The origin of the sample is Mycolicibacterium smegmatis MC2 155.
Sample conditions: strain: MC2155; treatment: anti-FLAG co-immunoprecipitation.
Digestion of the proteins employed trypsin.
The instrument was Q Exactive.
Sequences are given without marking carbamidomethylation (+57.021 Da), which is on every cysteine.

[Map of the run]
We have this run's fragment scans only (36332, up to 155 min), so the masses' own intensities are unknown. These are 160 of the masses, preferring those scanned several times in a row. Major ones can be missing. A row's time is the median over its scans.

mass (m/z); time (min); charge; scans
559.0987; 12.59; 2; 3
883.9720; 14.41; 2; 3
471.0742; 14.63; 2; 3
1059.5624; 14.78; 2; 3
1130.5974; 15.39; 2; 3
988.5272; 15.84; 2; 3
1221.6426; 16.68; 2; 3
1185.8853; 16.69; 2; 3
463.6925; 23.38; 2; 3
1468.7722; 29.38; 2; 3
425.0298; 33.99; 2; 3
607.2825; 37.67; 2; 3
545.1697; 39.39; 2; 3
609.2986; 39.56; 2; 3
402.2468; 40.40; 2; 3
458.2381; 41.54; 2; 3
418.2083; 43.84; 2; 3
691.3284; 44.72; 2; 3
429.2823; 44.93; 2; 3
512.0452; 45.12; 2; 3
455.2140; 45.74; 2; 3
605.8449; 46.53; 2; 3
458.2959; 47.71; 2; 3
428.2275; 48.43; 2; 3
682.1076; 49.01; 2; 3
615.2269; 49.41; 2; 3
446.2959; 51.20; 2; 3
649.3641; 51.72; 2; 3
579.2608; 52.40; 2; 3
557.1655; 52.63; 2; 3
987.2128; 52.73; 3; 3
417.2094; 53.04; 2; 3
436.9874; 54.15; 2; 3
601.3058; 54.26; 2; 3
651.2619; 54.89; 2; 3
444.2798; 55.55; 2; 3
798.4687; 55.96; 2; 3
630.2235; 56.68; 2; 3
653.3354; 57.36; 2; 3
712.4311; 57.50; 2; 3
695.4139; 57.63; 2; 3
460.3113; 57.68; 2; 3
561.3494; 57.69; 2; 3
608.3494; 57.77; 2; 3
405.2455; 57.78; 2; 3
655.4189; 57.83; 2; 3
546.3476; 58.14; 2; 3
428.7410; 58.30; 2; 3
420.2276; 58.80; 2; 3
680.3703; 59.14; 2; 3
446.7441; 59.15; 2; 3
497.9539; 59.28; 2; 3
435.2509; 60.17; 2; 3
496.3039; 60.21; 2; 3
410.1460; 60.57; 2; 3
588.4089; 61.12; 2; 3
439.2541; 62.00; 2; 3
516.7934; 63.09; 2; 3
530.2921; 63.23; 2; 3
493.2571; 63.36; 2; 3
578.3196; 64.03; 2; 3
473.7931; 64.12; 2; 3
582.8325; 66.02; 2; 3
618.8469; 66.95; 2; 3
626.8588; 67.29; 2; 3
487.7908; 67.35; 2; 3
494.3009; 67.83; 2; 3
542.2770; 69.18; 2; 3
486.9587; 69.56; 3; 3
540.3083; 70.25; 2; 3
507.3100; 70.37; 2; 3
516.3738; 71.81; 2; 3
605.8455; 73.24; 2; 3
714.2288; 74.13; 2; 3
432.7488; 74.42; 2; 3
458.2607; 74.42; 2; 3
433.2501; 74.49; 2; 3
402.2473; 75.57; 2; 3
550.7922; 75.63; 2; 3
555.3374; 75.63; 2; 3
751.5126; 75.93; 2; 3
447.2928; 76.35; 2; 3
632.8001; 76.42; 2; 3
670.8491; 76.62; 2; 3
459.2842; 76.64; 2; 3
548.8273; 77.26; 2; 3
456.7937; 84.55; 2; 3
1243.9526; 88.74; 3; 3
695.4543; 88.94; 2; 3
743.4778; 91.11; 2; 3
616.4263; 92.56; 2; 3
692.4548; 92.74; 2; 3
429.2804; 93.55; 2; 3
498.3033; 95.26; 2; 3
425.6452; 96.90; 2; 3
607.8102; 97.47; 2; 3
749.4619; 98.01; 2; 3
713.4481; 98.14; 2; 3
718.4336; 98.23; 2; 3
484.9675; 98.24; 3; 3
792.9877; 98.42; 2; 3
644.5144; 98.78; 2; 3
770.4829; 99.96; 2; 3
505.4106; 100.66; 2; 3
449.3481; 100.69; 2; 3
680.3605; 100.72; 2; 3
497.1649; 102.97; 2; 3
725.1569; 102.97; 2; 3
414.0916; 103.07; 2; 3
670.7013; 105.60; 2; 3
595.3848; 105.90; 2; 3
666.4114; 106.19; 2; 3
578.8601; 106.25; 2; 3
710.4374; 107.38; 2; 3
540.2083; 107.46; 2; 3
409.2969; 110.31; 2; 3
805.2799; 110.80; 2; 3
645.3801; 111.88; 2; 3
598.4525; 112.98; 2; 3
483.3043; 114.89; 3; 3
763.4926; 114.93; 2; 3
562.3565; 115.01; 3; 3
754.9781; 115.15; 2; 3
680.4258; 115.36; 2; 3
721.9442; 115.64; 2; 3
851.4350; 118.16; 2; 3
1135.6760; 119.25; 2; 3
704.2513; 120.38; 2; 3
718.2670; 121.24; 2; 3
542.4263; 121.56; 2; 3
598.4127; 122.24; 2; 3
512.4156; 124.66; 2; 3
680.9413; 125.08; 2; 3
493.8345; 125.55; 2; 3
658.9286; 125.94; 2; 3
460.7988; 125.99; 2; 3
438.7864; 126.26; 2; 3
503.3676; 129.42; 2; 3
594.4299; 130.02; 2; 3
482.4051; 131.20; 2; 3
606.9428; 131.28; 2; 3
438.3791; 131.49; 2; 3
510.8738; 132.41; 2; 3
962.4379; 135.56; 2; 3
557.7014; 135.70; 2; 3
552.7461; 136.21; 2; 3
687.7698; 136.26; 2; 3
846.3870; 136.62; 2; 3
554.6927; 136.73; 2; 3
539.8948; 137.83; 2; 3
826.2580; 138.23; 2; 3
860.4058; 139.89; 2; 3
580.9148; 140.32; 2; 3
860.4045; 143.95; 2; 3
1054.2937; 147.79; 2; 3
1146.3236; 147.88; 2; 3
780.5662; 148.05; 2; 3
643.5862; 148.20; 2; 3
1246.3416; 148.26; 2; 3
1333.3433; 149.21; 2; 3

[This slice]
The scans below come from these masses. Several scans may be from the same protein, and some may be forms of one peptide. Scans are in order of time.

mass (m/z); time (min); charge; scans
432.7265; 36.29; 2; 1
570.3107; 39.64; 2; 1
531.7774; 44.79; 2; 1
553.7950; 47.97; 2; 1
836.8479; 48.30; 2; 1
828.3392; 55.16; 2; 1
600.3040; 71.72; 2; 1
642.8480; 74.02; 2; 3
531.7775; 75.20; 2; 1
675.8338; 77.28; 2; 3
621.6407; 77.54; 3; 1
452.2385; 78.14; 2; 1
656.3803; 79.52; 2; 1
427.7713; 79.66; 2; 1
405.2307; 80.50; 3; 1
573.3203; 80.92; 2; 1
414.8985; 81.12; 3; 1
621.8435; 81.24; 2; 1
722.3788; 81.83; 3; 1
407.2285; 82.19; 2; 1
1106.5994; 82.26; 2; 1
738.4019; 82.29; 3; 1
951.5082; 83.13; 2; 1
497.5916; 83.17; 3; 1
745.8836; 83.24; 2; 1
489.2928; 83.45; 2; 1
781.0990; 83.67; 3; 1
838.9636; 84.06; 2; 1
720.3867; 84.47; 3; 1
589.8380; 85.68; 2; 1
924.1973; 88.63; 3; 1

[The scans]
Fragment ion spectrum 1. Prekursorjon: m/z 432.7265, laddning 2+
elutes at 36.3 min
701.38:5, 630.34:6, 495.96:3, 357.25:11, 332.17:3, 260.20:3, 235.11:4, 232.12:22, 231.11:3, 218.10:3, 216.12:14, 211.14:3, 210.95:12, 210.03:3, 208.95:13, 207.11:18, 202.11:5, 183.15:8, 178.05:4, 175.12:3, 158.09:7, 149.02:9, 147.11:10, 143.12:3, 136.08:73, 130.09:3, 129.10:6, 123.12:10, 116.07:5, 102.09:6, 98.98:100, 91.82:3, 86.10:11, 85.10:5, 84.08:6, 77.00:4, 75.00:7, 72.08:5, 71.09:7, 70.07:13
Fragment assignments: 136.08 is imm(Y), 207.11 is a(2)+, 70.07 is imm(P), 86.10 is imm(L/I), 357.25 is y(3)+, 147.11 is y(1)+, 84.08 is imm(K-NH3), 630.34 is y(6)+, 129.10 is y(1)-H2O+, 701.38 is y(7)+, 235.11 is b(2)+, 130.09 is y(1)-NH3+, 260.20 is y(2)+
Plausible peptides: {"YADGTPIK": "99%"}

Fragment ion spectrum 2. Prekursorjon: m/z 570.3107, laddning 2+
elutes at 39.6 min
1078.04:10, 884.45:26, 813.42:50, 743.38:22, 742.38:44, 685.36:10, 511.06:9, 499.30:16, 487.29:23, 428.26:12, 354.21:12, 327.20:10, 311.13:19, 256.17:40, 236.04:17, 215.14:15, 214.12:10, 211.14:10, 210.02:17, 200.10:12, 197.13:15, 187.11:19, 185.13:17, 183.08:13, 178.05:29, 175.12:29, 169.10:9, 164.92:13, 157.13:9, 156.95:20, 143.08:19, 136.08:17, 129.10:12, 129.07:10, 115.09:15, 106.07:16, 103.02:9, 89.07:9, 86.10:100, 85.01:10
Fragment assignments: 86.10 is imm(L/I), 813.42 is y(9)+, 742.38 is y(8)+, 256.17 is b(3)+, 175.12 is y(1)+, 884.45 is y(10)+, 143.08 is b(2)+, 185.13 is internal-AL, 499.30 is y(5)+, 197.13 is internal-PV, 115.09 is a(2)+, 200.10 is internal-AAG, 354.21 is y(3)-NH3+, 428.26 is y(4)+, 327.20 is b(4)+, 685.36 is y(7)+, 129.07 is internal-AG, 157.13 is internal-AL-CO
Plausible peptides: {"AALAAGGEAGPVR": "99%"}

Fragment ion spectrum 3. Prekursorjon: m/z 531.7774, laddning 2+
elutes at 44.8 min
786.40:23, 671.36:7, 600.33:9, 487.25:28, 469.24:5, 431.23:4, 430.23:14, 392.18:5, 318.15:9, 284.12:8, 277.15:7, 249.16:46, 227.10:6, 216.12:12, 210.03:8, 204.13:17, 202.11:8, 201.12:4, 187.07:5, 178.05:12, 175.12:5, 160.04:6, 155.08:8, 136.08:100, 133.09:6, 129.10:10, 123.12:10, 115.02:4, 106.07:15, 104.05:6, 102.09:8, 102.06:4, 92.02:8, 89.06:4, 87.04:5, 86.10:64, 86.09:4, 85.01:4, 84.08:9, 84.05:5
Fragment assignments: 136.08 is imm(Y), 86.10 is imm(L/I), 249.16 is a(2)+, 487.25 is y(5)+, 786.40 is y(8)+, 204.13 is y(2)+, 430.23 is y(4)+, 129.10 is y(1)-H2O+, 84.08 is imm(K-NH3), 600.33 is y(6)+, 155.08 is internal-GP, 284.12 is internal-GPE, 671.36 is y(7)+, 277.15 is b(2)+, 227.10 is internal-PE, 392.18 is b(3)+, 187.07 is internal-DA, 84.05 is imm(E-H2O), 469.24 is y(5)-H2O+, 102.06 is imm(E)
Plausible peptides: {"YIDALGPEGK": "99%"}

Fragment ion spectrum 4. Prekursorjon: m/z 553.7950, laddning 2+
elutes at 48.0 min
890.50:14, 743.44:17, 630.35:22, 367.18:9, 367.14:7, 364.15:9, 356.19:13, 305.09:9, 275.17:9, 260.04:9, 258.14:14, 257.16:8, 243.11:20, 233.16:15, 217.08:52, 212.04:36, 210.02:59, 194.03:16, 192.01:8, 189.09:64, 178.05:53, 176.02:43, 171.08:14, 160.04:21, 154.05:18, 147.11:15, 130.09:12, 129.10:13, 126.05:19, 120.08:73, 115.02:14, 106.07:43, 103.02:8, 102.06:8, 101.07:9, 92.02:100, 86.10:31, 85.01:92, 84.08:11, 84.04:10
Fragment assignments: 120.08 is imm(F), 189.09 is a(2)+, 217.08 is b(2)+, 86.10 is imm(L/I), 630.35 is y(5)+, 743.44 is y(6)+, 147.11 is y(1)+, 258.14 is y(2)-NH3+, 890.50 is y(7)+, 356.19 is internal-LNQ, 129.10 is y(1)-H2O+, 130.09 is y(1)-NH3+, 84.08 is imm(K-NH3), 84.04 is imm(E-H2O), 101.07 is imm(Q), 275.17 is y(2)+, 364.15 is b(3)+, 102.06 is imm(E), 257.16 is y(2)-H2O+
Plausible peptides: {"SEFLNQLQK": "99%"}

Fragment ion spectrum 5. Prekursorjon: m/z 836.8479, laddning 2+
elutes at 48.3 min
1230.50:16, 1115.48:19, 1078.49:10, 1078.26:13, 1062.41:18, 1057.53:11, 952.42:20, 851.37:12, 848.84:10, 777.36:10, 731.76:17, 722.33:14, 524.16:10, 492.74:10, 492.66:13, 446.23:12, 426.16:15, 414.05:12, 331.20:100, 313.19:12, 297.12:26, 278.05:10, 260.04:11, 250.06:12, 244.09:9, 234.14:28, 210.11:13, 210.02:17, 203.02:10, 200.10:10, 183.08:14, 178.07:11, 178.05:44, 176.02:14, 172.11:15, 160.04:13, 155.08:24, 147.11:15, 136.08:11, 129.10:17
Fragment assignments: 331.20 is y(3)+, 234.14 is y(2)+, 297.12 is b(3)-NH3+, 952.42 is y(8)+, 1115.48 is y(9)+, 129.10 is y(1)-H2O+, 1230.50 is y(10)+, 147.11 is y(1)+, 172.11 is a(2)+, 426.16 is b(4)-NH3+, 183.08 is b(2)-NH3+, 722.33 is y(6)+, 446.23 is y(4)+, 851.37 is y(7)+, 313.19 is y(3)-H2O+, 136.08 is imm(Y), 200.10 is b(2)+, 244.09 is internal-NE
Plausible peptides: {"QANEDYTEEFDPSK": "90%"}

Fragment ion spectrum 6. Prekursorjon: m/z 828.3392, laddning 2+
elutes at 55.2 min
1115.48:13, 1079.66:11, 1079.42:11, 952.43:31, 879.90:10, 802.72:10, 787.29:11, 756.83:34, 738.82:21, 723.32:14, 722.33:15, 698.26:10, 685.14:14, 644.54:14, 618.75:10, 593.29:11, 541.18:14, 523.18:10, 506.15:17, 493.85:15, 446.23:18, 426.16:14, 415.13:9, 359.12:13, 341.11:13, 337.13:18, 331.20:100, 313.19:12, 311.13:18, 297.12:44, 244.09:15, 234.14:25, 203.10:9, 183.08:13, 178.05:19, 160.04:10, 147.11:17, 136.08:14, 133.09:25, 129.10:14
Relative to scan 5, this peptide measures about 17.02 Da lighter. Recurring here: scan 5's y(1)+, y(2)+, y(3)+, y(4)+, y(6)+, y(8)+ and y(9)+.
Fragment assignments: 331.20 is y(3)+, 297.12 is b(3)+, 952.43 is y(8)+, 234.14 is y(2)+, 446.23 is y(4)+, 147.11 is y(1)+, 722.33 is y(6)+, 244.09 is internal-NE, 136.08 is imm(Y), 129.10 is y(1)-H2O+, 426.16 is b(4)+, 541.18 is b(5)+, 183.08 is b(2)+, 1115.48 is y(9)+, 359.12 is internal-NED, 341.11 is internal-NED-H2O, 313.19 is y(3)-H2O+, 593.29 is y(5)+, 787.29 is b(7)-H2O+, 523.18 is b(5)-H2O+
Plausible peptides: {"(-17.03)-QANEDYTEEFDPSK": "99%"}

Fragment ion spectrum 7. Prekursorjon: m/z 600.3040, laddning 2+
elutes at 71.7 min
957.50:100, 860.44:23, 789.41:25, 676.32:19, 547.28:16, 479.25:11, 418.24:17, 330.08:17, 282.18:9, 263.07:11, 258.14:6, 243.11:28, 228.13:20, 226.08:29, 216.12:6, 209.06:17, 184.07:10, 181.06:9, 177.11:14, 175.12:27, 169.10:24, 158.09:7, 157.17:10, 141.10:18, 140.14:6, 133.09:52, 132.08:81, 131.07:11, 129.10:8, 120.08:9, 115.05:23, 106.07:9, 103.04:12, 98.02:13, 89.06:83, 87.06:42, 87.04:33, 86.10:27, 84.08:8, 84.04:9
Fragment assignments: 957.50 is y(9)+, 87.06 is a(1)+, 226.08 is b(2)-NH3+, 243.11 is b(2)+, 86.10 is imm(L/I), 175.12 is y(1)+, 789.41 is y(7)+, 169.10 is internal-PA, 860.44 is y(8)+, 676.32 is y(6)+, 141.10 is internal-PA-CO, 418.24 is y(4)+, 547.28 is y(5)+, 479.25 is y(9)++, 282.18 is internal-PAL, 84.04 is imm(E-H2O), 158.09 is y(1)-NH3+
Plausible peptides: {"NQPALEEAATR": "99%"}

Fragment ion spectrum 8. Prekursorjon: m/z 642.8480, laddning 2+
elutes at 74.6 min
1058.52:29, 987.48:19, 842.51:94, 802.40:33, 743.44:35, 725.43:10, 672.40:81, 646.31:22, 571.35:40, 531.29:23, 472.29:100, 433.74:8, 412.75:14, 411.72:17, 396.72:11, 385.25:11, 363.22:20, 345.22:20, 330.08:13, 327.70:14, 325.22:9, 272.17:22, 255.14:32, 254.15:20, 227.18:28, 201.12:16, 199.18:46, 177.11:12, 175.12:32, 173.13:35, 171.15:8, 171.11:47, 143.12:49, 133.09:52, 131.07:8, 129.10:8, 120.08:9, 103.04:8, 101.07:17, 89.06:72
Fragment assignments: 199.18 is a(2)+, 802.40 is y(8)+, 175.12 is y(1)+, 1058.52 is y(11)+, 227.18 is b(2)+, 531.29 is y(5)+, 646.31 is y(6)+, 345.22 is y(3)+, 987.48 is y(10)+, 101.07 is imm(Q)
Plausible peptides: {"LLAGQGVDADAVR": "99%"}

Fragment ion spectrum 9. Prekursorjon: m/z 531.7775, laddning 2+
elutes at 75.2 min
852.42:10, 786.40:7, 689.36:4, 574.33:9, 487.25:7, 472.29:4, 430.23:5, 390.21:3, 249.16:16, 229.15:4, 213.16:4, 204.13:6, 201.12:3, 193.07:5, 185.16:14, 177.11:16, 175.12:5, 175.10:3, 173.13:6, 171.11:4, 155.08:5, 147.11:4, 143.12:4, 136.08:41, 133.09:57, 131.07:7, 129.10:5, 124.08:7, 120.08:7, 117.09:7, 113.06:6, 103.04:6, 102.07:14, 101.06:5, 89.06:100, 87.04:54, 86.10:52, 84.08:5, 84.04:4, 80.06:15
The same precursor as scan 3, but 30 min later. Shared peaks include that scan's y(2)+, y(4)+, y(5)+ and y(8)+.
Fragment assignments: 86.10 is imm(L/I), 136.08 is imm(Y), 249.16 is a(2)+, 786.40 is y(8)+, 487.25 is y(5)+, 204.13 is y(2)+, 84.08 is imm(K-NH3), 129.10 is y(1)-H2O+, 430.23 is y(4)+, 84.04 is imm(E-H2O), 147.11 is y(1)+
Plausible peptides: {"YIDALGPEGK": "99%"}

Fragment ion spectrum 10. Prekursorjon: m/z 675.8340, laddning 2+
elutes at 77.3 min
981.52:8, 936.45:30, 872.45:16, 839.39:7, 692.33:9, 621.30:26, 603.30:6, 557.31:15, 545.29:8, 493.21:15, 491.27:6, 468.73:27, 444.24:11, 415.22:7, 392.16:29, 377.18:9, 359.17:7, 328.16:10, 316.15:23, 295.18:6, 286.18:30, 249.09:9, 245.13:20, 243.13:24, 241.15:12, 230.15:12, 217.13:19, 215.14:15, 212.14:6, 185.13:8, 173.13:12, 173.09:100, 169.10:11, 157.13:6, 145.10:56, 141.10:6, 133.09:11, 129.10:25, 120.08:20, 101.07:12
Fragment assignments: 173.09 is b(2)+, 145.10 is a(2)+, 936.45 is y(8)+, 286.18 is b(3)+, 392.16 is internal-PFM(+15.99), 468.73 is y(8)++, 621.30 is internal-PFM(+15.99)TK, 243.13 is internal-LE, 316.15 is y(3)+, 120.08 is imm(F), 245.13 is internal-PF, 217.13 is internal-PF-CO, 872.45 is y(8)-CH4SO+, 215.14 is internal-LE-CO, 493.21 is internal-PFM(+15.99)T, 230.15 is internal-TK, 444.24 is y(4)+, 169.10 is internal-PA, 249.09 is internal-M(+15.99)T, 377.18 is internal-M(+15.99)TK, 692.33 is y(6)+, 185.13 is internal-AL, 545.29 is y(5)+, 359.17 is internal-M(+15.99)TK-H2O, 415.22 is b(4)+, 839.39 is y(7)+, 157.13 is internal-AL-CO, 212.14 is internal-TK-H2O, 141.10 is internal-PA-CO
Plausible peptides: {"TALEPFM(+15.99)TKPAE": "99%"}

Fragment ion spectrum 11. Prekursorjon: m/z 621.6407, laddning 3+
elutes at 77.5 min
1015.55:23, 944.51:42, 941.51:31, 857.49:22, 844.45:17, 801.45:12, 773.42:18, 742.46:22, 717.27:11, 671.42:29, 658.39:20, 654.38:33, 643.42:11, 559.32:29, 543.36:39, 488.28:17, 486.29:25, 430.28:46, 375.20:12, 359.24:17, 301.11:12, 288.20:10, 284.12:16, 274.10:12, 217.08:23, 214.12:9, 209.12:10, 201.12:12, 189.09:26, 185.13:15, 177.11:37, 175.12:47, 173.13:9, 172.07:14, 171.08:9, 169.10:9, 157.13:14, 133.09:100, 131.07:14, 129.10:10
Fragment assignments: 175.12 is y(1)+, 430.28 is y(4)+, 944.51 is y(9)+, 543.36 is y(5)+, 654.38 is y(6)-NH3+, 671.42 is y(6)+, 189.09 is a(2)+, 1015.55 is y(10)+, 217.08 is b(2)+, 857.49 is y(8)+, 742.46 is y(7)+, 359.24 is y(3)+, 185.13 is internal-LA, 157.13 is internal-LA-CO, 274.10 is internal-ASD, 717.27 is b(8)-H2O+, 288.20 is y(2)+
Plausible peptides: {"SEESSGGTLASDAQLAALR": "99%"}

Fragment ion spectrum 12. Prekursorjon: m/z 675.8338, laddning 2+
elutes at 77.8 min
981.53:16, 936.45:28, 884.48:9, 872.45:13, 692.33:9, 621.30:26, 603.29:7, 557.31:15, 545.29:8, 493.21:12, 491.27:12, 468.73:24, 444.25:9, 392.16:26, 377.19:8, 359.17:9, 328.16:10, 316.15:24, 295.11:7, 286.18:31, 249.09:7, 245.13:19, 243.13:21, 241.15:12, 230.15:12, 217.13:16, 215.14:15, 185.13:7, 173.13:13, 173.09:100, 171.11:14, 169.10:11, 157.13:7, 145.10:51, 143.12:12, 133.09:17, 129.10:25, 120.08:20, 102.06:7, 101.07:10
Same precursor as scan 10. The peaks in common include scan 10's b(2)+, b(3)+, y(3)+, y(4)+, y(5)+, y(6)+, y(8)+ and y(8)++.
Fragment assignments: 173.09 is b(2)+, 145.10 is a(2)+, 286.18 is b(3)+, 936.45 is y(8)+, 392.16 is internal-PFM(+15.99), 621.30 is internal-PFM(+15.99)TK, 468.73 is y(8)++, 316.15 is y(3)+, 243.13 is internal-LE, 120.08 is imm(F), 245.13 is internal-PF, 217.13 is internal-PF-CO, 215.14 is internal-LE-CO, 872.45 is y(8)-CH4SO+, 493.21 is internal-PFM(+15.99)T, 230.15 is internal-TK, 169.10 is internal-PA, 444.25 is y(4)+, 692.33 is y(6)+, 359.17 is internal-M(+15.99)TK-H2O, 545.29 is y(5)+, 377.19 is internal-M(+15.99)TK, 157.13 is internal-AL-CO, 102.06 is imm(E), 185.13 is internal-AL, 295.11 is internal-FM(+15.99), 249.09 is internal-M(+15.99)T
Plausible peptides: {"TALEPFM(+15.99)TKPAE": "99%"}

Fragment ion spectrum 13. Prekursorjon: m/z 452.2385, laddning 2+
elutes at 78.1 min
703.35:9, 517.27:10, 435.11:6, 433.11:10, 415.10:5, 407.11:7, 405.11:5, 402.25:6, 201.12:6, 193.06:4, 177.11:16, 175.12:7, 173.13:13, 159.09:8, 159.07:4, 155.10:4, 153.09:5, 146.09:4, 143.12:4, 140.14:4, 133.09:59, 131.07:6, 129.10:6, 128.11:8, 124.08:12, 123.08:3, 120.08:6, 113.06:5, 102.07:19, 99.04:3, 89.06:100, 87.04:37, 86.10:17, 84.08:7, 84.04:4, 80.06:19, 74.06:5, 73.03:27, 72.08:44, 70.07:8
Fragment assignments: 72.08 is imm(V), 173.13 is a(2)+, 517.27 is y(4)+, 703.35 is y(5)+, 159.09 is imm(W), 175.12 is y(1)+, 402.25 is y(3)+, 201.12 is b(2)+, 74.06 is imm(T), 84.04 is imm(Q-NH3)
Plausible peptides: {"VTWDQVR": "95%"}

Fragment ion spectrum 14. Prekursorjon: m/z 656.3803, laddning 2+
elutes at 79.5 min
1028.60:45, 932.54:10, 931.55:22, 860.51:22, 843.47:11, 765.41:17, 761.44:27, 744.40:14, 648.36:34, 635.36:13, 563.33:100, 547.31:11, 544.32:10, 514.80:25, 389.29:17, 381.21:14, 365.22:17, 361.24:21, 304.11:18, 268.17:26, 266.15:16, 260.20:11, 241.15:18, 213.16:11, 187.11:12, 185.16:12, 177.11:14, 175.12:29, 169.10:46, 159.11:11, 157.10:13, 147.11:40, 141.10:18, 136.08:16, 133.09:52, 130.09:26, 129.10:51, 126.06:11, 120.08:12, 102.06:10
Fragment assignments: 563.33 is y(11)++, 129.10 is y(1)-H2O+, 169.10 is b(2)-H2O+, 1028.60 is y(10)+, 147.11 is y(1)+, 648.36 is y(6)+, 761.44 is y(7)+, 130.09 is y(1)-NH3+, 268.17 is internal-PAV, 514.80 is y(10)++, 860.51 is y(8)+, 931.55 is y(9)+, 361.24 is y(3)+, 365.22 is internal-PPAV, 266.15 is b(3)-H2O+, 381.21 is b(4)+, 187.11 is b(2)+, 185.16 is internal-VL-CO, 213.16 is internal-VL, 159.11 is a(2)+, 547.31 is y(5)+, 260.20 is y(2)+
Plausible peptides: {"VSPPAVLTADTLK": "99%"}

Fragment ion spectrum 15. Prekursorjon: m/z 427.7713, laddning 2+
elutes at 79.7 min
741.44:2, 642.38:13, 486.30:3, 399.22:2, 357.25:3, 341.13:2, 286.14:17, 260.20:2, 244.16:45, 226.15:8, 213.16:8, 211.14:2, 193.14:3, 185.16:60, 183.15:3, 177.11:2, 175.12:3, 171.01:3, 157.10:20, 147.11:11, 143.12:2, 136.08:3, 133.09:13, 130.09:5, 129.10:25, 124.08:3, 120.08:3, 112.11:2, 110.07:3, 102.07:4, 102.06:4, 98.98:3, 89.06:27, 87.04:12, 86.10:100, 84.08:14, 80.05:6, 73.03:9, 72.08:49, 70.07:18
Fragment assignments: 86.10 is imm(L/I), 185.16 is a(2)+, 72.08 is imm(V), 244.16 is y(2)+, 129.10 is y(1)-H2O+, 157.10 is internal-VG, 70.07 is imm(P), 286.14 is internal-GVE, 84.08 is imm(K-NH3), 642.38 is y(6)+, 147.11 is y(1)+, 213.16 is b(2)+, 226.15 is y(2)-H2O+, 130.09 is y(1)-NH3+, 102.06 is imm(E), 357.25 is y(3)+, 183.15 is internal-LP-CO, 399.22 is internal-GVEL, 741.44 is y(7)+, 211.14 is internal-LP
Plausible peptides: {"LVGVELPK": "99%"}

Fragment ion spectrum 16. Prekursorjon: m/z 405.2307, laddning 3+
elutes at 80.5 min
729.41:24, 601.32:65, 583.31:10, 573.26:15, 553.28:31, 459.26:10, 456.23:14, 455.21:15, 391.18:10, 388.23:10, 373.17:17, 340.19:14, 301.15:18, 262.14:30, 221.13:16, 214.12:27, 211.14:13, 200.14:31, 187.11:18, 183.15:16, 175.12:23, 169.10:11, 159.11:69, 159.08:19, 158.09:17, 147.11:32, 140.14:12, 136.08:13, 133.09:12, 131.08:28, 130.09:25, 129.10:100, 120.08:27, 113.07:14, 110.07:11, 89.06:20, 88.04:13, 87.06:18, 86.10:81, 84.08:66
Fragment assignments: 129.10 is y(1)-H2O+, 86.10 is imm(L/I), 84.08 is imm(K-NH3), 601.32 is y(5)+, 147.11 is y(1)+, 262.14 is y(2)+, 131.08 is a(2)+, 130.09 is y(1)-NH3+, 729.41 is y(6)+, 159.08 is b(2)+, 301.15 is internal-SVN, 87.06 is imm(N), 373.17 is y(3)-H2O+, 455.21 is internal-PLED, 340.19 is internal-PLE, 88.04 is imm(D), 583.31 is y(5)-H2O+, 391.18 is y(3)+
Plausible peptides: {"ASVNIKPLEDK": "99%"}

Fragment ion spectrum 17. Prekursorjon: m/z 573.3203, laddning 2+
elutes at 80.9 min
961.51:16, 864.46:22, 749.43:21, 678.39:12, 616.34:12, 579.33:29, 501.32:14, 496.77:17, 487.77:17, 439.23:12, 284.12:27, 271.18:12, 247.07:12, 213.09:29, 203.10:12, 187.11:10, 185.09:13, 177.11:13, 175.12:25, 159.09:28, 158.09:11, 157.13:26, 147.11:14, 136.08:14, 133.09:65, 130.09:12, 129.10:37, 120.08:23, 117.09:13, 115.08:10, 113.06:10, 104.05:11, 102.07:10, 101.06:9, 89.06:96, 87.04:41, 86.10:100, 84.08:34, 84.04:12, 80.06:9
Fragment assignments: 86.10 is imm(L/I), 579.33 is y(5)+, 284.12 is internal-PDA, 157.13 is a(2)+, 175.12 is y(1)+, 120.08 is imm(F), 864.46 is y(8)+, 749.43 is y(7)+, 961.51 is y(9)+, 678.39 is y(6)+, 158.09 is y(1)-NH3+
Plausible peptides: {"ALPDAVFVSAR": "99%"}

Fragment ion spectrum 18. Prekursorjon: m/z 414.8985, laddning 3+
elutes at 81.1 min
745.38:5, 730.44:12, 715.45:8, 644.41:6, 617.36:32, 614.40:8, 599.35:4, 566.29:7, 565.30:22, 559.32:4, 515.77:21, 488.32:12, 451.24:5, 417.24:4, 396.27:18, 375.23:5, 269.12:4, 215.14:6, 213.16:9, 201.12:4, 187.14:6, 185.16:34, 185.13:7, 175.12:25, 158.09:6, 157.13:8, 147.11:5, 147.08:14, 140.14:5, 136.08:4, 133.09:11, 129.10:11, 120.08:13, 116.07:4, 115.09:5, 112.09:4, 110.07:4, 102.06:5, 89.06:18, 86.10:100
Fragment assignments: 86.10 is imm(L/I), 185.16 is a(2)+, 175.12 is y(1)+, 565.30 is y(10)++, 515.77 is y(9)++, 213.16 is b(2)+, 157.13 is internal-AL-CO, 185.13 is internal-AL, 158.09 is y(1)-NH3+, 451.24 is y(8)++, 745.38 is y(7)+, 102.06 is imm(E), 559.32 is y(5)+, 112.09 is imm(R-NH3), 417.24 is y(3)+
Plausible peptides: {"LVERGEAALER": "99%"}

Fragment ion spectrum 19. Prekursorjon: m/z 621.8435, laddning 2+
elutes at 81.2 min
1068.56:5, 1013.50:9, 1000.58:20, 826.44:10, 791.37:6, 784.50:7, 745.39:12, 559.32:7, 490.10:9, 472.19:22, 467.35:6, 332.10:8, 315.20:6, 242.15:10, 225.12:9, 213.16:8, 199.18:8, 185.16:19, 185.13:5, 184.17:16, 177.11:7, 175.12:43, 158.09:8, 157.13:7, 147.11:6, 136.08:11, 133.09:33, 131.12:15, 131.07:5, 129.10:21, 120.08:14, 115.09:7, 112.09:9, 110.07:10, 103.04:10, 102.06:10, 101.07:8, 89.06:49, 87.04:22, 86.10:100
Same neutral mass as scan 18, at another charge and at about the same time. The peaks in common include that scan's b(2)+, y(1)+, y(5)+ and y(7)+.
Fragment assignments: 86.10 is imm(L/I), 175.12 is y(1)+, 185.16 is a(2)+, 745.39 is y(7)+, 826.44 is b(8)+, 102.06 is imm(E), 1013.50 is y(9)-NH3+, 112.09 is imm(R-NH3), 158.09 is y(1)-NH3+, 213.16 is b(2)+, 559.32 is y(5)+, 1068.56 is b(10)+
Plausible peptides: {"LVERGEAALER": "99%"}

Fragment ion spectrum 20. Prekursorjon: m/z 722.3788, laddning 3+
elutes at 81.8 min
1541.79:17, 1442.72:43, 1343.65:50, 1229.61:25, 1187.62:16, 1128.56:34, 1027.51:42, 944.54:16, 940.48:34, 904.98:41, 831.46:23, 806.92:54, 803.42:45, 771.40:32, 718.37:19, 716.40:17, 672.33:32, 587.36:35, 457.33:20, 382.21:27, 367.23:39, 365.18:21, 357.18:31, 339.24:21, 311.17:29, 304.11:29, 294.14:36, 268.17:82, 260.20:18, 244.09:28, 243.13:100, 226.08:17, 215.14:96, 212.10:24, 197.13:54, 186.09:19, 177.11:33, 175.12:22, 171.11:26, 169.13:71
Fragment assignments: 243.13 is b(2)+, 215.14 is a(2)+, 268.17 is internal-PVA, 169.13 is internal-PV-CO, 806.92 is y(16)++, 197.13 is internal-PV, 1343.65 is y(13)+, 803.42 is y(8)+, 1442.72 is y(14)+, 1027.51 is y(10)+, 904.98 is y(18)++, 367.23 is internal-PVAV, 1128.56 is y(11)+, 940.48 is y(9)+, 771.40 is y(15)++, 672.33 is y(13)++, 357.18 is b(3)+, 311.17 is internal-NPV, 244.09 is internal-EN, 382.21 is internal-NPVA, 171.11 is internal-VA, 1229.61 is y(12)+, 212.10 is internal-NP, 186.09 is internal-AN, 260.20 is y(2)+, 716.40 is y(7)+, 226.08 is internal-EN-H2O, 1541.79 is y(15)+
Plausible peptides: {"IENPVAVVNTTSHSEAANALK": "99%"}

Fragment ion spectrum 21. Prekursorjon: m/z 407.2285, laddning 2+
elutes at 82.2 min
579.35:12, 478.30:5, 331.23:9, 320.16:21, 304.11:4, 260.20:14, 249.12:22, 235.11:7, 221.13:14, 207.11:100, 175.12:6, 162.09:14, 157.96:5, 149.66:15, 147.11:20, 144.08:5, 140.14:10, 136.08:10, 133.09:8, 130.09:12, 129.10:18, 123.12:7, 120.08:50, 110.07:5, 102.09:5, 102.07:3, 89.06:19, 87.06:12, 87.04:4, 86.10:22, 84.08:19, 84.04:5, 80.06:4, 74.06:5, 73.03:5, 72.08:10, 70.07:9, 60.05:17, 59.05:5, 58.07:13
Fragment assignments: 207.11 is a(2)+, 120.08 is imm(F), 86.10 is imm(L/I), 249.12 is internal-FT, 320.16 is internal-TFA, 147.11 is y(1)+, 84.08 is imm(K-NH3), 129.10 is y(1)-H2O+, 60.05 is a(1)+, 221.13 is internal-FT-CO, 260.20 is y(2)+, 130.09 is y(1)-NH3+, 579.35 is y(5)+, 331.23 is y(3)+, 235.11 is b(2)+, 74.06 is imm(T), 478.30 is y(4)+
Plausible peptides: {"SFTFALK": "99%"}

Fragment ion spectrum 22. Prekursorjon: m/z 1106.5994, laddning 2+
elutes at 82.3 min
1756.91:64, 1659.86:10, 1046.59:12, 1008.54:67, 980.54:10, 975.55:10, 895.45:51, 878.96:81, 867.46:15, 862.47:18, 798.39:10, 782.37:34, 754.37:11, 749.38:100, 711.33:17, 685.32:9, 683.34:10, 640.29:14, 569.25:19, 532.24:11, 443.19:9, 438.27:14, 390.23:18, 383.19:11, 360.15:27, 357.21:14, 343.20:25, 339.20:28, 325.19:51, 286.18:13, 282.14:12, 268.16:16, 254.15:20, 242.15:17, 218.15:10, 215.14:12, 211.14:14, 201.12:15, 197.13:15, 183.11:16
Fragment assignments: 749.38 is y(7)+, 878.96 is y(18)++, 1756.91 is y(18)+, 325.19 is b(4)-H2O+, 360.15 is internal-PFD, 343.20 is b(4)+, 569.25 is internal-PPSTGE, 862.47 is y(8)+, 390.23 is y(4)+, 242.15 is b(3)+, 197.13 is internal-TL-H2O, 201.12 is y(2)-NH3+, 438.27 is b(5)-H2O+, 211.14 is internal-LP, 282.14 is internal-PPS, 215.14 is internal-TL, 1046.59 is y(10)+, 532.24 is internal-PFDTA, 383.19 is internal-PPST, 975.55 is y(9)+, 218.15 is y(2)+, 1659.86 is y(17)+
Plausible peptides: {"AAVTLPPSTGEAAALIPFDTAAK": "90%"}

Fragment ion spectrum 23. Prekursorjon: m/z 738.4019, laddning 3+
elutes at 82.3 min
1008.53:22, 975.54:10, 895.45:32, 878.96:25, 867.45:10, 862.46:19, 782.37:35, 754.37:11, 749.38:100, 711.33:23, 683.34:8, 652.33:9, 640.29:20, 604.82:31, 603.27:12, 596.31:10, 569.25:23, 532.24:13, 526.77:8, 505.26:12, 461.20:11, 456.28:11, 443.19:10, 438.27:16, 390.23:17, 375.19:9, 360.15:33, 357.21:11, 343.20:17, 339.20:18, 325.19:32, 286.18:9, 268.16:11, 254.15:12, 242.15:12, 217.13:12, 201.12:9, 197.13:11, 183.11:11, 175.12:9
Fragment assignments: 749.38 is y(7)+, 360.15 is internal-PFD, 325.19 is b(4)-H2O+, 878.96 is y(18)++, 569.25 is internal-PPSTGE, 862.46 is y(8)+, 390.23 is y(4)+, 343.20 is b(4)+, 438.27 is b(5)-H2O+, 532.24 is internal-PFDTA, 505.26 is y(5)+, 242.15 is b(3)+, 603.27 is internal-PFDTAA, 461.20 is internal-PFDT, 456.28 is b(5)+, 975.54 is y(9)+, 652.33 is y(6)+, 375.19 is y(7)++, 201.12 is y(2)-NH3+
Plausible peptides: {"AAVTLPPSTGEAAALIPFDTAAK picked at isotope +1": "90%"}

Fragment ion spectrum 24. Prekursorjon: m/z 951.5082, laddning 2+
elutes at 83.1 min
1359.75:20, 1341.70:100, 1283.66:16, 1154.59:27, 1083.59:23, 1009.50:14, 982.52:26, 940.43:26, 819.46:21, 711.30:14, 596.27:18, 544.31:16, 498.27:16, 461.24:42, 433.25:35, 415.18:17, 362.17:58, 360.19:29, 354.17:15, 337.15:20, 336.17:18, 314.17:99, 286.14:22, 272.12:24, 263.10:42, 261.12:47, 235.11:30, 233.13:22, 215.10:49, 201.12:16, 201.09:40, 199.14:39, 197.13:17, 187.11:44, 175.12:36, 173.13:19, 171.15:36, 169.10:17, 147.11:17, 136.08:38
Fragment assignments: 1341.70 is y(13)+, 314.17 is b(3)+, 362.17 is internal-VDF, 461.24 is b(4)+, 199.14 is b(2)+, 136.08 is imm(Y), 171.15 is a(2)+, 433.25 is a(4)+, 360.19 is internal-VPY, 982.52 is y(10)+, 819.46 is y(9)+, 147.11 is y(1)+
Plausible peptides: {"VVDFVPYVYSGTGIAVSK picked at isotope +1": "90%"}

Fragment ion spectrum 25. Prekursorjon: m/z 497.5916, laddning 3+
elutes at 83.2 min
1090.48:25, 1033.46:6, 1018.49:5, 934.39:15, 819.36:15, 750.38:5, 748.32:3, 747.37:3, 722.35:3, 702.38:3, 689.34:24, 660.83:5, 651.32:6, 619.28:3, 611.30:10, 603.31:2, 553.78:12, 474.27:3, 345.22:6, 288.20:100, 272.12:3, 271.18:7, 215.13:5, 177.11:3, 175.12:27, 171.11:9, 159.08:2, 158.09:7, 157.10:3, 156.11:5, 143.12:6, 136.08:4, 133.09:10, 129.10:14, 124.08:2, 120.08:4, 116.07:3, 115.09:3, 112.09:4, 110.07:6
Fragment assignments: 288.20 is y(2)+, 175.12 is y(1)+, 689.34 is y(12)++, 129.10 is internal-GV-CO, 553.78 is y(9)++, 611.30 is y(10)++, 171.11 is b(2)+, 158.09 is y(1)-NH3+, 271.18 is y(2)-NH3+, 143.12 is a(2)+, 1018.49 is y(8)-NH3+, 660.83 is y(11)++, 750.38 is y(6)+, 112.09 is imm(R-NH3), 120.08 is imm(F), 157.10 is internal-GV, 272.12 is internal-GVD, 474.27 is y(4)+, 603.31 is y(5)+
Plausible peptides: {"LGVDAERFEADLR": "99%"}

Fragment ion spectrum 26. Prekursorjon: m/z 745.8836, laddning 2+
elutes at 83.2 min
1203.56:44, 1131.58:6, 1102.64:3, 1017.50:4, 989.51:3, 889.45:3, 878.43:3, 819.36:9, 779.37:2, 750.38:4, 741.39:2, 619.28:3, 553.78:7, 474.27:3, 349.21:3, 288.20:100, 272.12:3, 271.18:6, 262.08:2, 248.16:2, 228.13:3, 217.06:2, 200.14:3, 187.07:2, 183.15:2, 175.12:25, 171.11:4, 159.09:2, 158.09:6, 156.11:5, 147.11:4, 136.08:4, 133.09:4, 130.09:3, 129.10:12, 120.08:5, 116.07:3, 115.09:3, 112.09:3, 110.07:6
The same neutral mass as scan 25, at another charge and at about the same time. Recurring here: scan 25's b(2)+, y(1)+, y(2)+, y(4)+, y(6)+ and y(9)++.
Fragment assignments: 288.20 is y(2)+, 1203.56 is b(11)+, 175.12 is y(1)+, 553.78 is y(9)++, 158.09 is y(1)-NH3+, 271.18 is y(2)-NH3+, 120.08 is imm(F), 171.11 is b(2)+, 750.38 is y(6)+, 1017.50 is b(9)+, 474.27 is y(4)+, 112.09 is imm(R-NH3), 272.12 is internal-GVD, 889.45 is y(7)-NH3+, 187.07 is internal-DA, 741.39 is b(7)+
Plausible peptides: {"LGVDAERFEADLR": "99%"}

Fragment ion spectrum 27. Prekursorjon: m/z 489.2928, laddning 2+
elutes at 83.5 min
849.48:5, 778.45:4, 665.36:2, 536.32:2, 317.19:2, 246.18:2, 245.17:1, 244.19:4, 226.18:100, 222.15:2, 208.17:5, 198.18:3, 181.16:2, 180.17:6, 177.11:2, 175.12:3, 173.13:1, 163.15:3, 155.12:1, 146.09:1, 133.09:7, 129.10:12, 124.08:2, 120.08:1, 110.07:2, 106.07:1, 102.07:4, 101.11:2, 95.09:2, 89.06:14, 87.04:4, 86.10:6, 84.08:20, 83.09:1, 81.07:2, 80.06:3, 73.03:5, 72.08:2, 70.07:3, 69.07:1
Fragment assignments: 84.08 is imm(K-NH3), 86.10 is imm(L/I), 849.48 is y(7)+, 778.45 is y(6)+, 175.12 is y(1)+, 536.32 is y(4)+, 665.36 is y(5)+, 101.11 is a(1)+, 120.08 is imm(F)
Plausible peptides: {"KALELTFR": "90%"}

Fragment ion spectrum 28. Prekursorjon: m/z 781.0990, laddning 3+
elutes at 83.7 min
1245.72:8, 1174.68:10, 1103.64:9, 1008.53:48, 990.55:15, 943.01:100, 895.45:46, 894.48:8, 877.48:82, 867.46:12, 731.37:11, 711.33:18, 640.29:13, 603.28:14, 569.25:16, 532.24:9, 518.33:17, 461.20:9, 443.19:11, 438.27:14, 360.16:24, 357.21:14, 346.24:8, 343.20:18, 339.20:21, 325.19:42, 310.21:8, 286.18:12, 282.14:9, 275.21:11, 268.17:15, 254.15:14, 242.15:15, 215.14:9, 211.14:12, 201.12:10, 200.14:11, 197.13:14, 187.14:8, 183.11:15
Fragment assignments: 943.01 is y(19)++, 877.48 is y(8)+, 325.19 is b(4)-H2O+, 360.16 is internal-PFD, 343.20 is b(4)+, 518.33 is y(5)+, 569.25 is internal-PPSTGE, 183.11 is internal-VT-H2O, 990.55 is y(9)+, 242.15 is b(3)+, 197.13 is internal-TL-H2O, 438.27 is b(5)-H2O+, 603.28 is internal-PFDTAA, 211.14 is internal-LP, 275.21 is y(2)+, 200.14 is internal-AK, 1174.68 is y(11)+, 201.12 is internal-VT, 532.24 is internal-PFDTA, 1103.64 is y(10)+, 282.14 is internal-PPS, 461.20 is internal-PFDT, 215.14 is internal-TL, 346.24 is y(3)+, 187.14 is internal-TL-CO, 1245.72 is y(12)+, 894.48 is y(18)++
Plausible peptides: {"AAVTLPPSTGEAAALIPFDTAAKK picked at isotope +1": "99%"}

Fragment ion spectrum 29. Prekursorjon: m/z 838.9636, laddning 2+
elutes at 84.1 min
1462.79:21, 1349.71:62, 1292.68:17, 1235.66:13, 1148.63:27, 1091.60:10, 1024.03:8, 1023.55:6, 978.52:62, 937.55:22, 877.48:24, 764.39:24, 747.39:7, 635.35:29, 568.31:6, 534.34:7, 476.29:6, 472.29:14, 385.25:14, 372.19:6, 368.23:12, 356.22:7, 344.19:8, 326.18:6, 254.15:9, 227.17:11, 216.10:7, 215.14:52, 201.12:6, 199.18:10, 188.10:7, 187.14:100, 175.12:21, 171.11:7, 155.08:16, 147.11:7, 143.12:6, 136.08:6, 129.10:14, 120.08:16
Fragment assignments: 187.14 is a(2)+, 978.52 is y(8)+, 1349.71 is y(13)+, 215.14 is b(2)+, 635.35 is y(5)+, 1148.63 is y(10)+, 764.39 is y(6)+, 877.48 is y(7)+, 1462.79 is y(14)+, 175.12 is y(1)+, 385.25 is y(3)+, 472.29 is y(4)+, 1235.66 is y(11)+, 368.23 is y(3)-NH3+, 227.17 is internal-LL, 1091.60 is y(9)+, 199.18 is internal-LL-CO, 171.11 is internal-LG, 136.08 is imm(Y), 143.12 is internal-LG-CO, 568.31 is b(7)-H2O+
Plausible peptides: {"TLLGGSGITLEYSPLR": "99%"}

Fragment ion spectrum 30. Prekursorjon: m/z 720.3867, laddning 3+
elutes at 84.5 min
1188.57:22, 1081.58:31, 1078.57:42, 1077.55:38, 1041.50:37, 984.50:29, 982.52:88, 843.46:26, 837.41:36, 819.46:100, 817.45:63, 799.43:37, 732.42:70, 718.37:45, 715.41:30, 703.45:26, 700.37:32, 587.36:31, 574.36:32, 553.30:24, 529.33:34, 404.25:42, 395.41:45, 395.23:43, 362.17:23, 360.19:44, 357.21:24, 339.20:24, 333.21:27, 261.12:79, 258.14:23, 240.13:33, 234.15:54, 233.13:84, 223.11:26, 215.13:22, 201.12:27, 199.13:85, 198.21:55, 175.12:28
Fragment assignments: 819.46 is y(9)+, 982.52 is y(10)+, 233.13 is internal-PY-CO, 261.12 is internal-PY, 732.42 is y(8)+, 817.45 is b(7)+, 234.15 is y(2)+, 718.37 is b(6)+, 360.19 is internal-VPY, 404.25 is y(4)+, 1077.55 is b(9)+, 799.43 is b(7)-H2O+, 240.13 is b(2)-H2O+, 700.37 is b(6)-H2O+, 574.36 is y(6)+, 1081.58 is y(11)+, 333.21 is y(3)+, 357.21 is b(3)+, 339.20 is b(3)-H2O+, 553.30 is b(5)-H2O+, 258.14 is b(2)+, 362.17 is internal-VDF
Plausible peptides: {"EKVVDFVPYVYSGTGIAVSK picked at isotope +1": "99%"}

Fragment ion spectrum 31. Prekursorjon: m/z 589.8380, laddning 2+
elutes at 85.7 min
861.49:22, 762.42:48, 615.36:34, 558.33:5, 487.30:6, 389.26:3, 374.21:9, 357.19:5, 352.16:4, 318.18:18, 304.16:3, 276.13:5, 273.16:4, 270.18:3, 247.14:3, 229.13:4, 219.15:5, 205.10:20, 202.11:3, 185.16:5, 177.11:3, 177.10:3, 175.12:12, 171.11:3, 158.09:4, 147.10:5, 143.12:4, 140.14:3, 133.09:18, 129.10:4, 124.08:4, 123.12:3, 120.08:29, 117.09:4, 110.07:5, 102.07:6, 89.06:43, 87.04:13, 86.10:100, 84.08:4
Fragment assignments: 86.10 is imm(L/I), 762.42 is y(8)+, 615.36 is y(7)+, 120.08 is imm(F), 861.49 is y(9)+, 205.10 is b(2)+, 318.18 is b(3)+, 175.12 is y(1)+, 374.21 is y(4)+, 487.30 is y(5)+, 276.13 is internal-FGA, 219.15 is internal-VF-CO, 558.33 is y(6)+, 357.19 is y(4)-NH3+, 229.13 is y(2)-NH3+, 143.12 is internal-GI-CO, 158.09 is y(1)-NH3+, 304.16 is internal-VFG, 171.11 is internal-GI, 270.18 is internal-GIV, 177.10 is a(2)+, 247.14 is internal-VF
Plausible peptides: {"FGIVFGALGAAR": "99%"}

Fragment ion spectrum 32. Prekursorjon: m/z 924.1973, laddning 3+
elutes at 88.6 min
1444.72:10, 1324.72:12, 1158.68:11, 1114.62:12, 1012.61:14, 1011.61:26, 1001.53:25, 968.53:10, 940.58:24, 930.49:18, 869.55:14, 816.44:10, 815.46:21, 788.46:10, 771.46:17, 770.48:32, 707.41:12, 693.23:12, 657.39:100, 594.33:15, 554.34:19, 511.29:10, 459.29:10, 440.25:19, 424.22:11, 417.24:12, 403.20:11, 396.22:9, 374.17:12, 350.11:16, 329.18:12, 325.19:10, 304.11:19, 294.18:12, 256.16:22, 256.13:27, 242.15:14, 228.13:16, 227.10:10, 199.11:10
Fragment assignments: 657.39 is y(6)+, 770.48 is y(7)+, 1011.61 is y(10)+, 940.58 is y(9)+, 256.16 is b(3)+, 440.25 is internal-PTLQ, 554.34 is b(6)+, 228.13 is internal-NL, 594.33 is b(7)-NH3+, 242.15 is internal-LQ, 869.55 is y(8)+, 707.41 is b(8)-NH3+, 374.17 is internal-PEF, 329.18 is y(3)-NH3+, 424.22 is b(5)-NH3+, 1158.68 is y(11)+, 459.29 is y(4)+, 199.11 is internal-PT, 511.29 is internal-PTLQA, 227.10 is internal-PE
Plausible peptides: {"ALAANLGLKPEFVQSAFAAVIPTLQAK picked at isotope +2": "90%"}

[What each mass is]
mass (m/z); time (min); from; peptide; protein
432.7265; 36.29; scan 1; YADGTPIK; Extracellular solute-binding protein, family protein 5, putative (A0QQ65)
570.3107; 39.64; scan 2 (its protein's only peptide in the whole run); AALAAGGEAGPVR; Fimbrial assembly protein FimA (A0QT18) (rests on one peptide)
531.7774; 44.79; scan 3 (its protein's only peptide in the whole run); YIDALGPEGK; MSMEG_5536 (rests on one peptide)
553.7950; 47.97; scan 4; SEFLNQLQK; rpsA
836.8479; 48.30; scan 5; QANEDYTEEFDPSK; rpsA
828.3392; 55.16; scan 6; (-17.03)-QANEDYTEEFDPSK; rpsA
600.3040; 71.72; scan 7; NQPALEEAATR; HBHA-like protein (Q3I5Q7)
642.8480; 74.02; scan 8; LLAGQGVDADAVR; ATP-dependent protease ATP-binding subunit ClpC2 (I7G7G0)
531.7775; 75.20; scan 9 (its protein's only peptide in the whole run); YIDALGPEGK; MSMEG_5536 (rests on one peptide)
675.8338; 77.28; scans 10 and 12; TALEPFM(+15.99)TKPAE; ATP-dependent protease ATP-binding subunit ClpC2 (I7G7G0)
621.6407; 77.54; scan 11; SEESSGGTLASDAQLAALR; rpsA
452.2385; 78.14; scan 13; VTWDQVR; rplK
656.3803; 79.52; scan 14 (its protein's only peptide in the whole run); VSPPAVLTADTLK; Extracellular solute-binding protein, family protein 3 (A0QSV2) (rests on one peptide)
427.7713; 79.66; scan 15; LVGVELPK; HBHA-like protein (Q3I5Q7)
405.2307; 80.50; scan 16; ASVNIKPLEDK; groES
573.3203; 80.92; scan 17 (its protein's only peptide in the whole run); ALPDAVFVSAR; hflX (rests on one peptide)
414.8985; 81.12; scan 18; LVERGEAALER; HBHA-like protein (Q3I5Q7)
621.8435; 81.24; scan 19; LVERGEAALER; HBHA-like protein (Q3I5Q7)
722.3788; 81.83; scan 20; IENPVAVVNTTSHSEAANALK; Sulfate-binding protein (A0R0W7)
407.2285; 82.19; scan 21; SFTFALK; rplK
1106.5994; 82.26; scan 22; AAVTLPPSTGEAAALIPFDTAAK; ATP-dependent protease ATP-binding subunit ClpC2 (I7G7G0)
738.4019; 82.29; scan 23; AAVTLPPSTGEAAALIPFDTAAK picked at isotope +1; ATP-dependent protease ATP-binding subunit ClpC2 (I7G7G0)
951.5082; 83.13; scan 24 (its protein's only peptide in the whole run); VVDFVPYVYSGTGIAVSK picked at isotope +1; Extracellular solute-binding protein, family protein 3 (A0QSV2) (rests on one peptide)
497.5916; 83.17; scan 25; LGVDAERFEADLR; ATP-dependent protease ATP-binding subunit ClpC2 (I7G7G0)
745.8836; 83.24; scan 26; LGVDAERFEADLR; ATP-dependent protease ATP-binding subunit ClpC2 (I7G7G0)
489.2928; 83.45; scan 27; KALELTFR; ATP-dependent protease ATP-binding subunit ClpC2 (I7G7G0)
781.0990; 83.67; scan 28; AAVTLPPSTGEAAALIPFDTAAKK picked at isotope +1; ATP-dependent protease ATP-binding subunit ClpC2 (I7G7G0)
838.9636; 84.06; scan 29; TLLGGSGITLEYSPLR; Acyl CoA dehydrogenase (I7GBF0)
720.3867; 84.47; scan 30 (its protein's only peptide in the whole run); EKVVDFVPYVYSGTGIAVSK picked at isotope +1; Extracellular solute-binding protein, family protein 3 (A0QSV2) (rests on one peptide)
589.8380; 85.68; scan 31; FGIVFGALGAAR; Acyl CoA dehydrogenase (I7GBF0)
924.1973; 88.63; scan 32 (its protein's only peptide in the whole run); ALAANLGLKPEFVQSAFAAVIPTLQAK picked at isotope +2; Extracellular solute-binding protein, family protein 3 (A0QSV2) (rests on one peptide)

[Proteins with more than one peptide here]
- Scans 4, 5, 6 and 11: 3 peptides of Small ribosomal subunit protein bS1 (rpsA, A0QYY6). These scans cover residues 200-208, 364-377 and 454-472 of its 479 residues.
- Scans 7, 15, 18 and 19: 3 peptides of HBHA-like protein (MSMEG_0919, Q3I5Q7). These scans cover residues 109-119, 122-132 and 165-172 of its 232 residues.
- Scans 8, 10, 12, 22, 23, 25, 26, 27 and 28: 6 peptides of ATP-dependent protease ATP-binding subunit ClpC2 (MSMEI_2723, I7G7G0). These scans cover residues 145-188 and 220-244 of its 244 residues.
- Scans 13 and 21: 2 peptides of Large ribosomal subunit protein uL11 (rplK, A0QS45). These scans cover residues 67-73 and 102-108 of its 142 residues.
- Scans 14, 24, 30 and 32: 4 peptides of Extracellular solute-binding protein, family protein 3 (MSMEG_1612, A0QSV2). These scans cover residues 40-52, 82-108 and 124-143 of its 285 residues.
- Scans 29 and 31: 2 peptides of Acyl CoA dehydrogenase (MSMEI_6506, I7GBF0). These scans cover residues 256-267 and 348-363 of its 397 residues.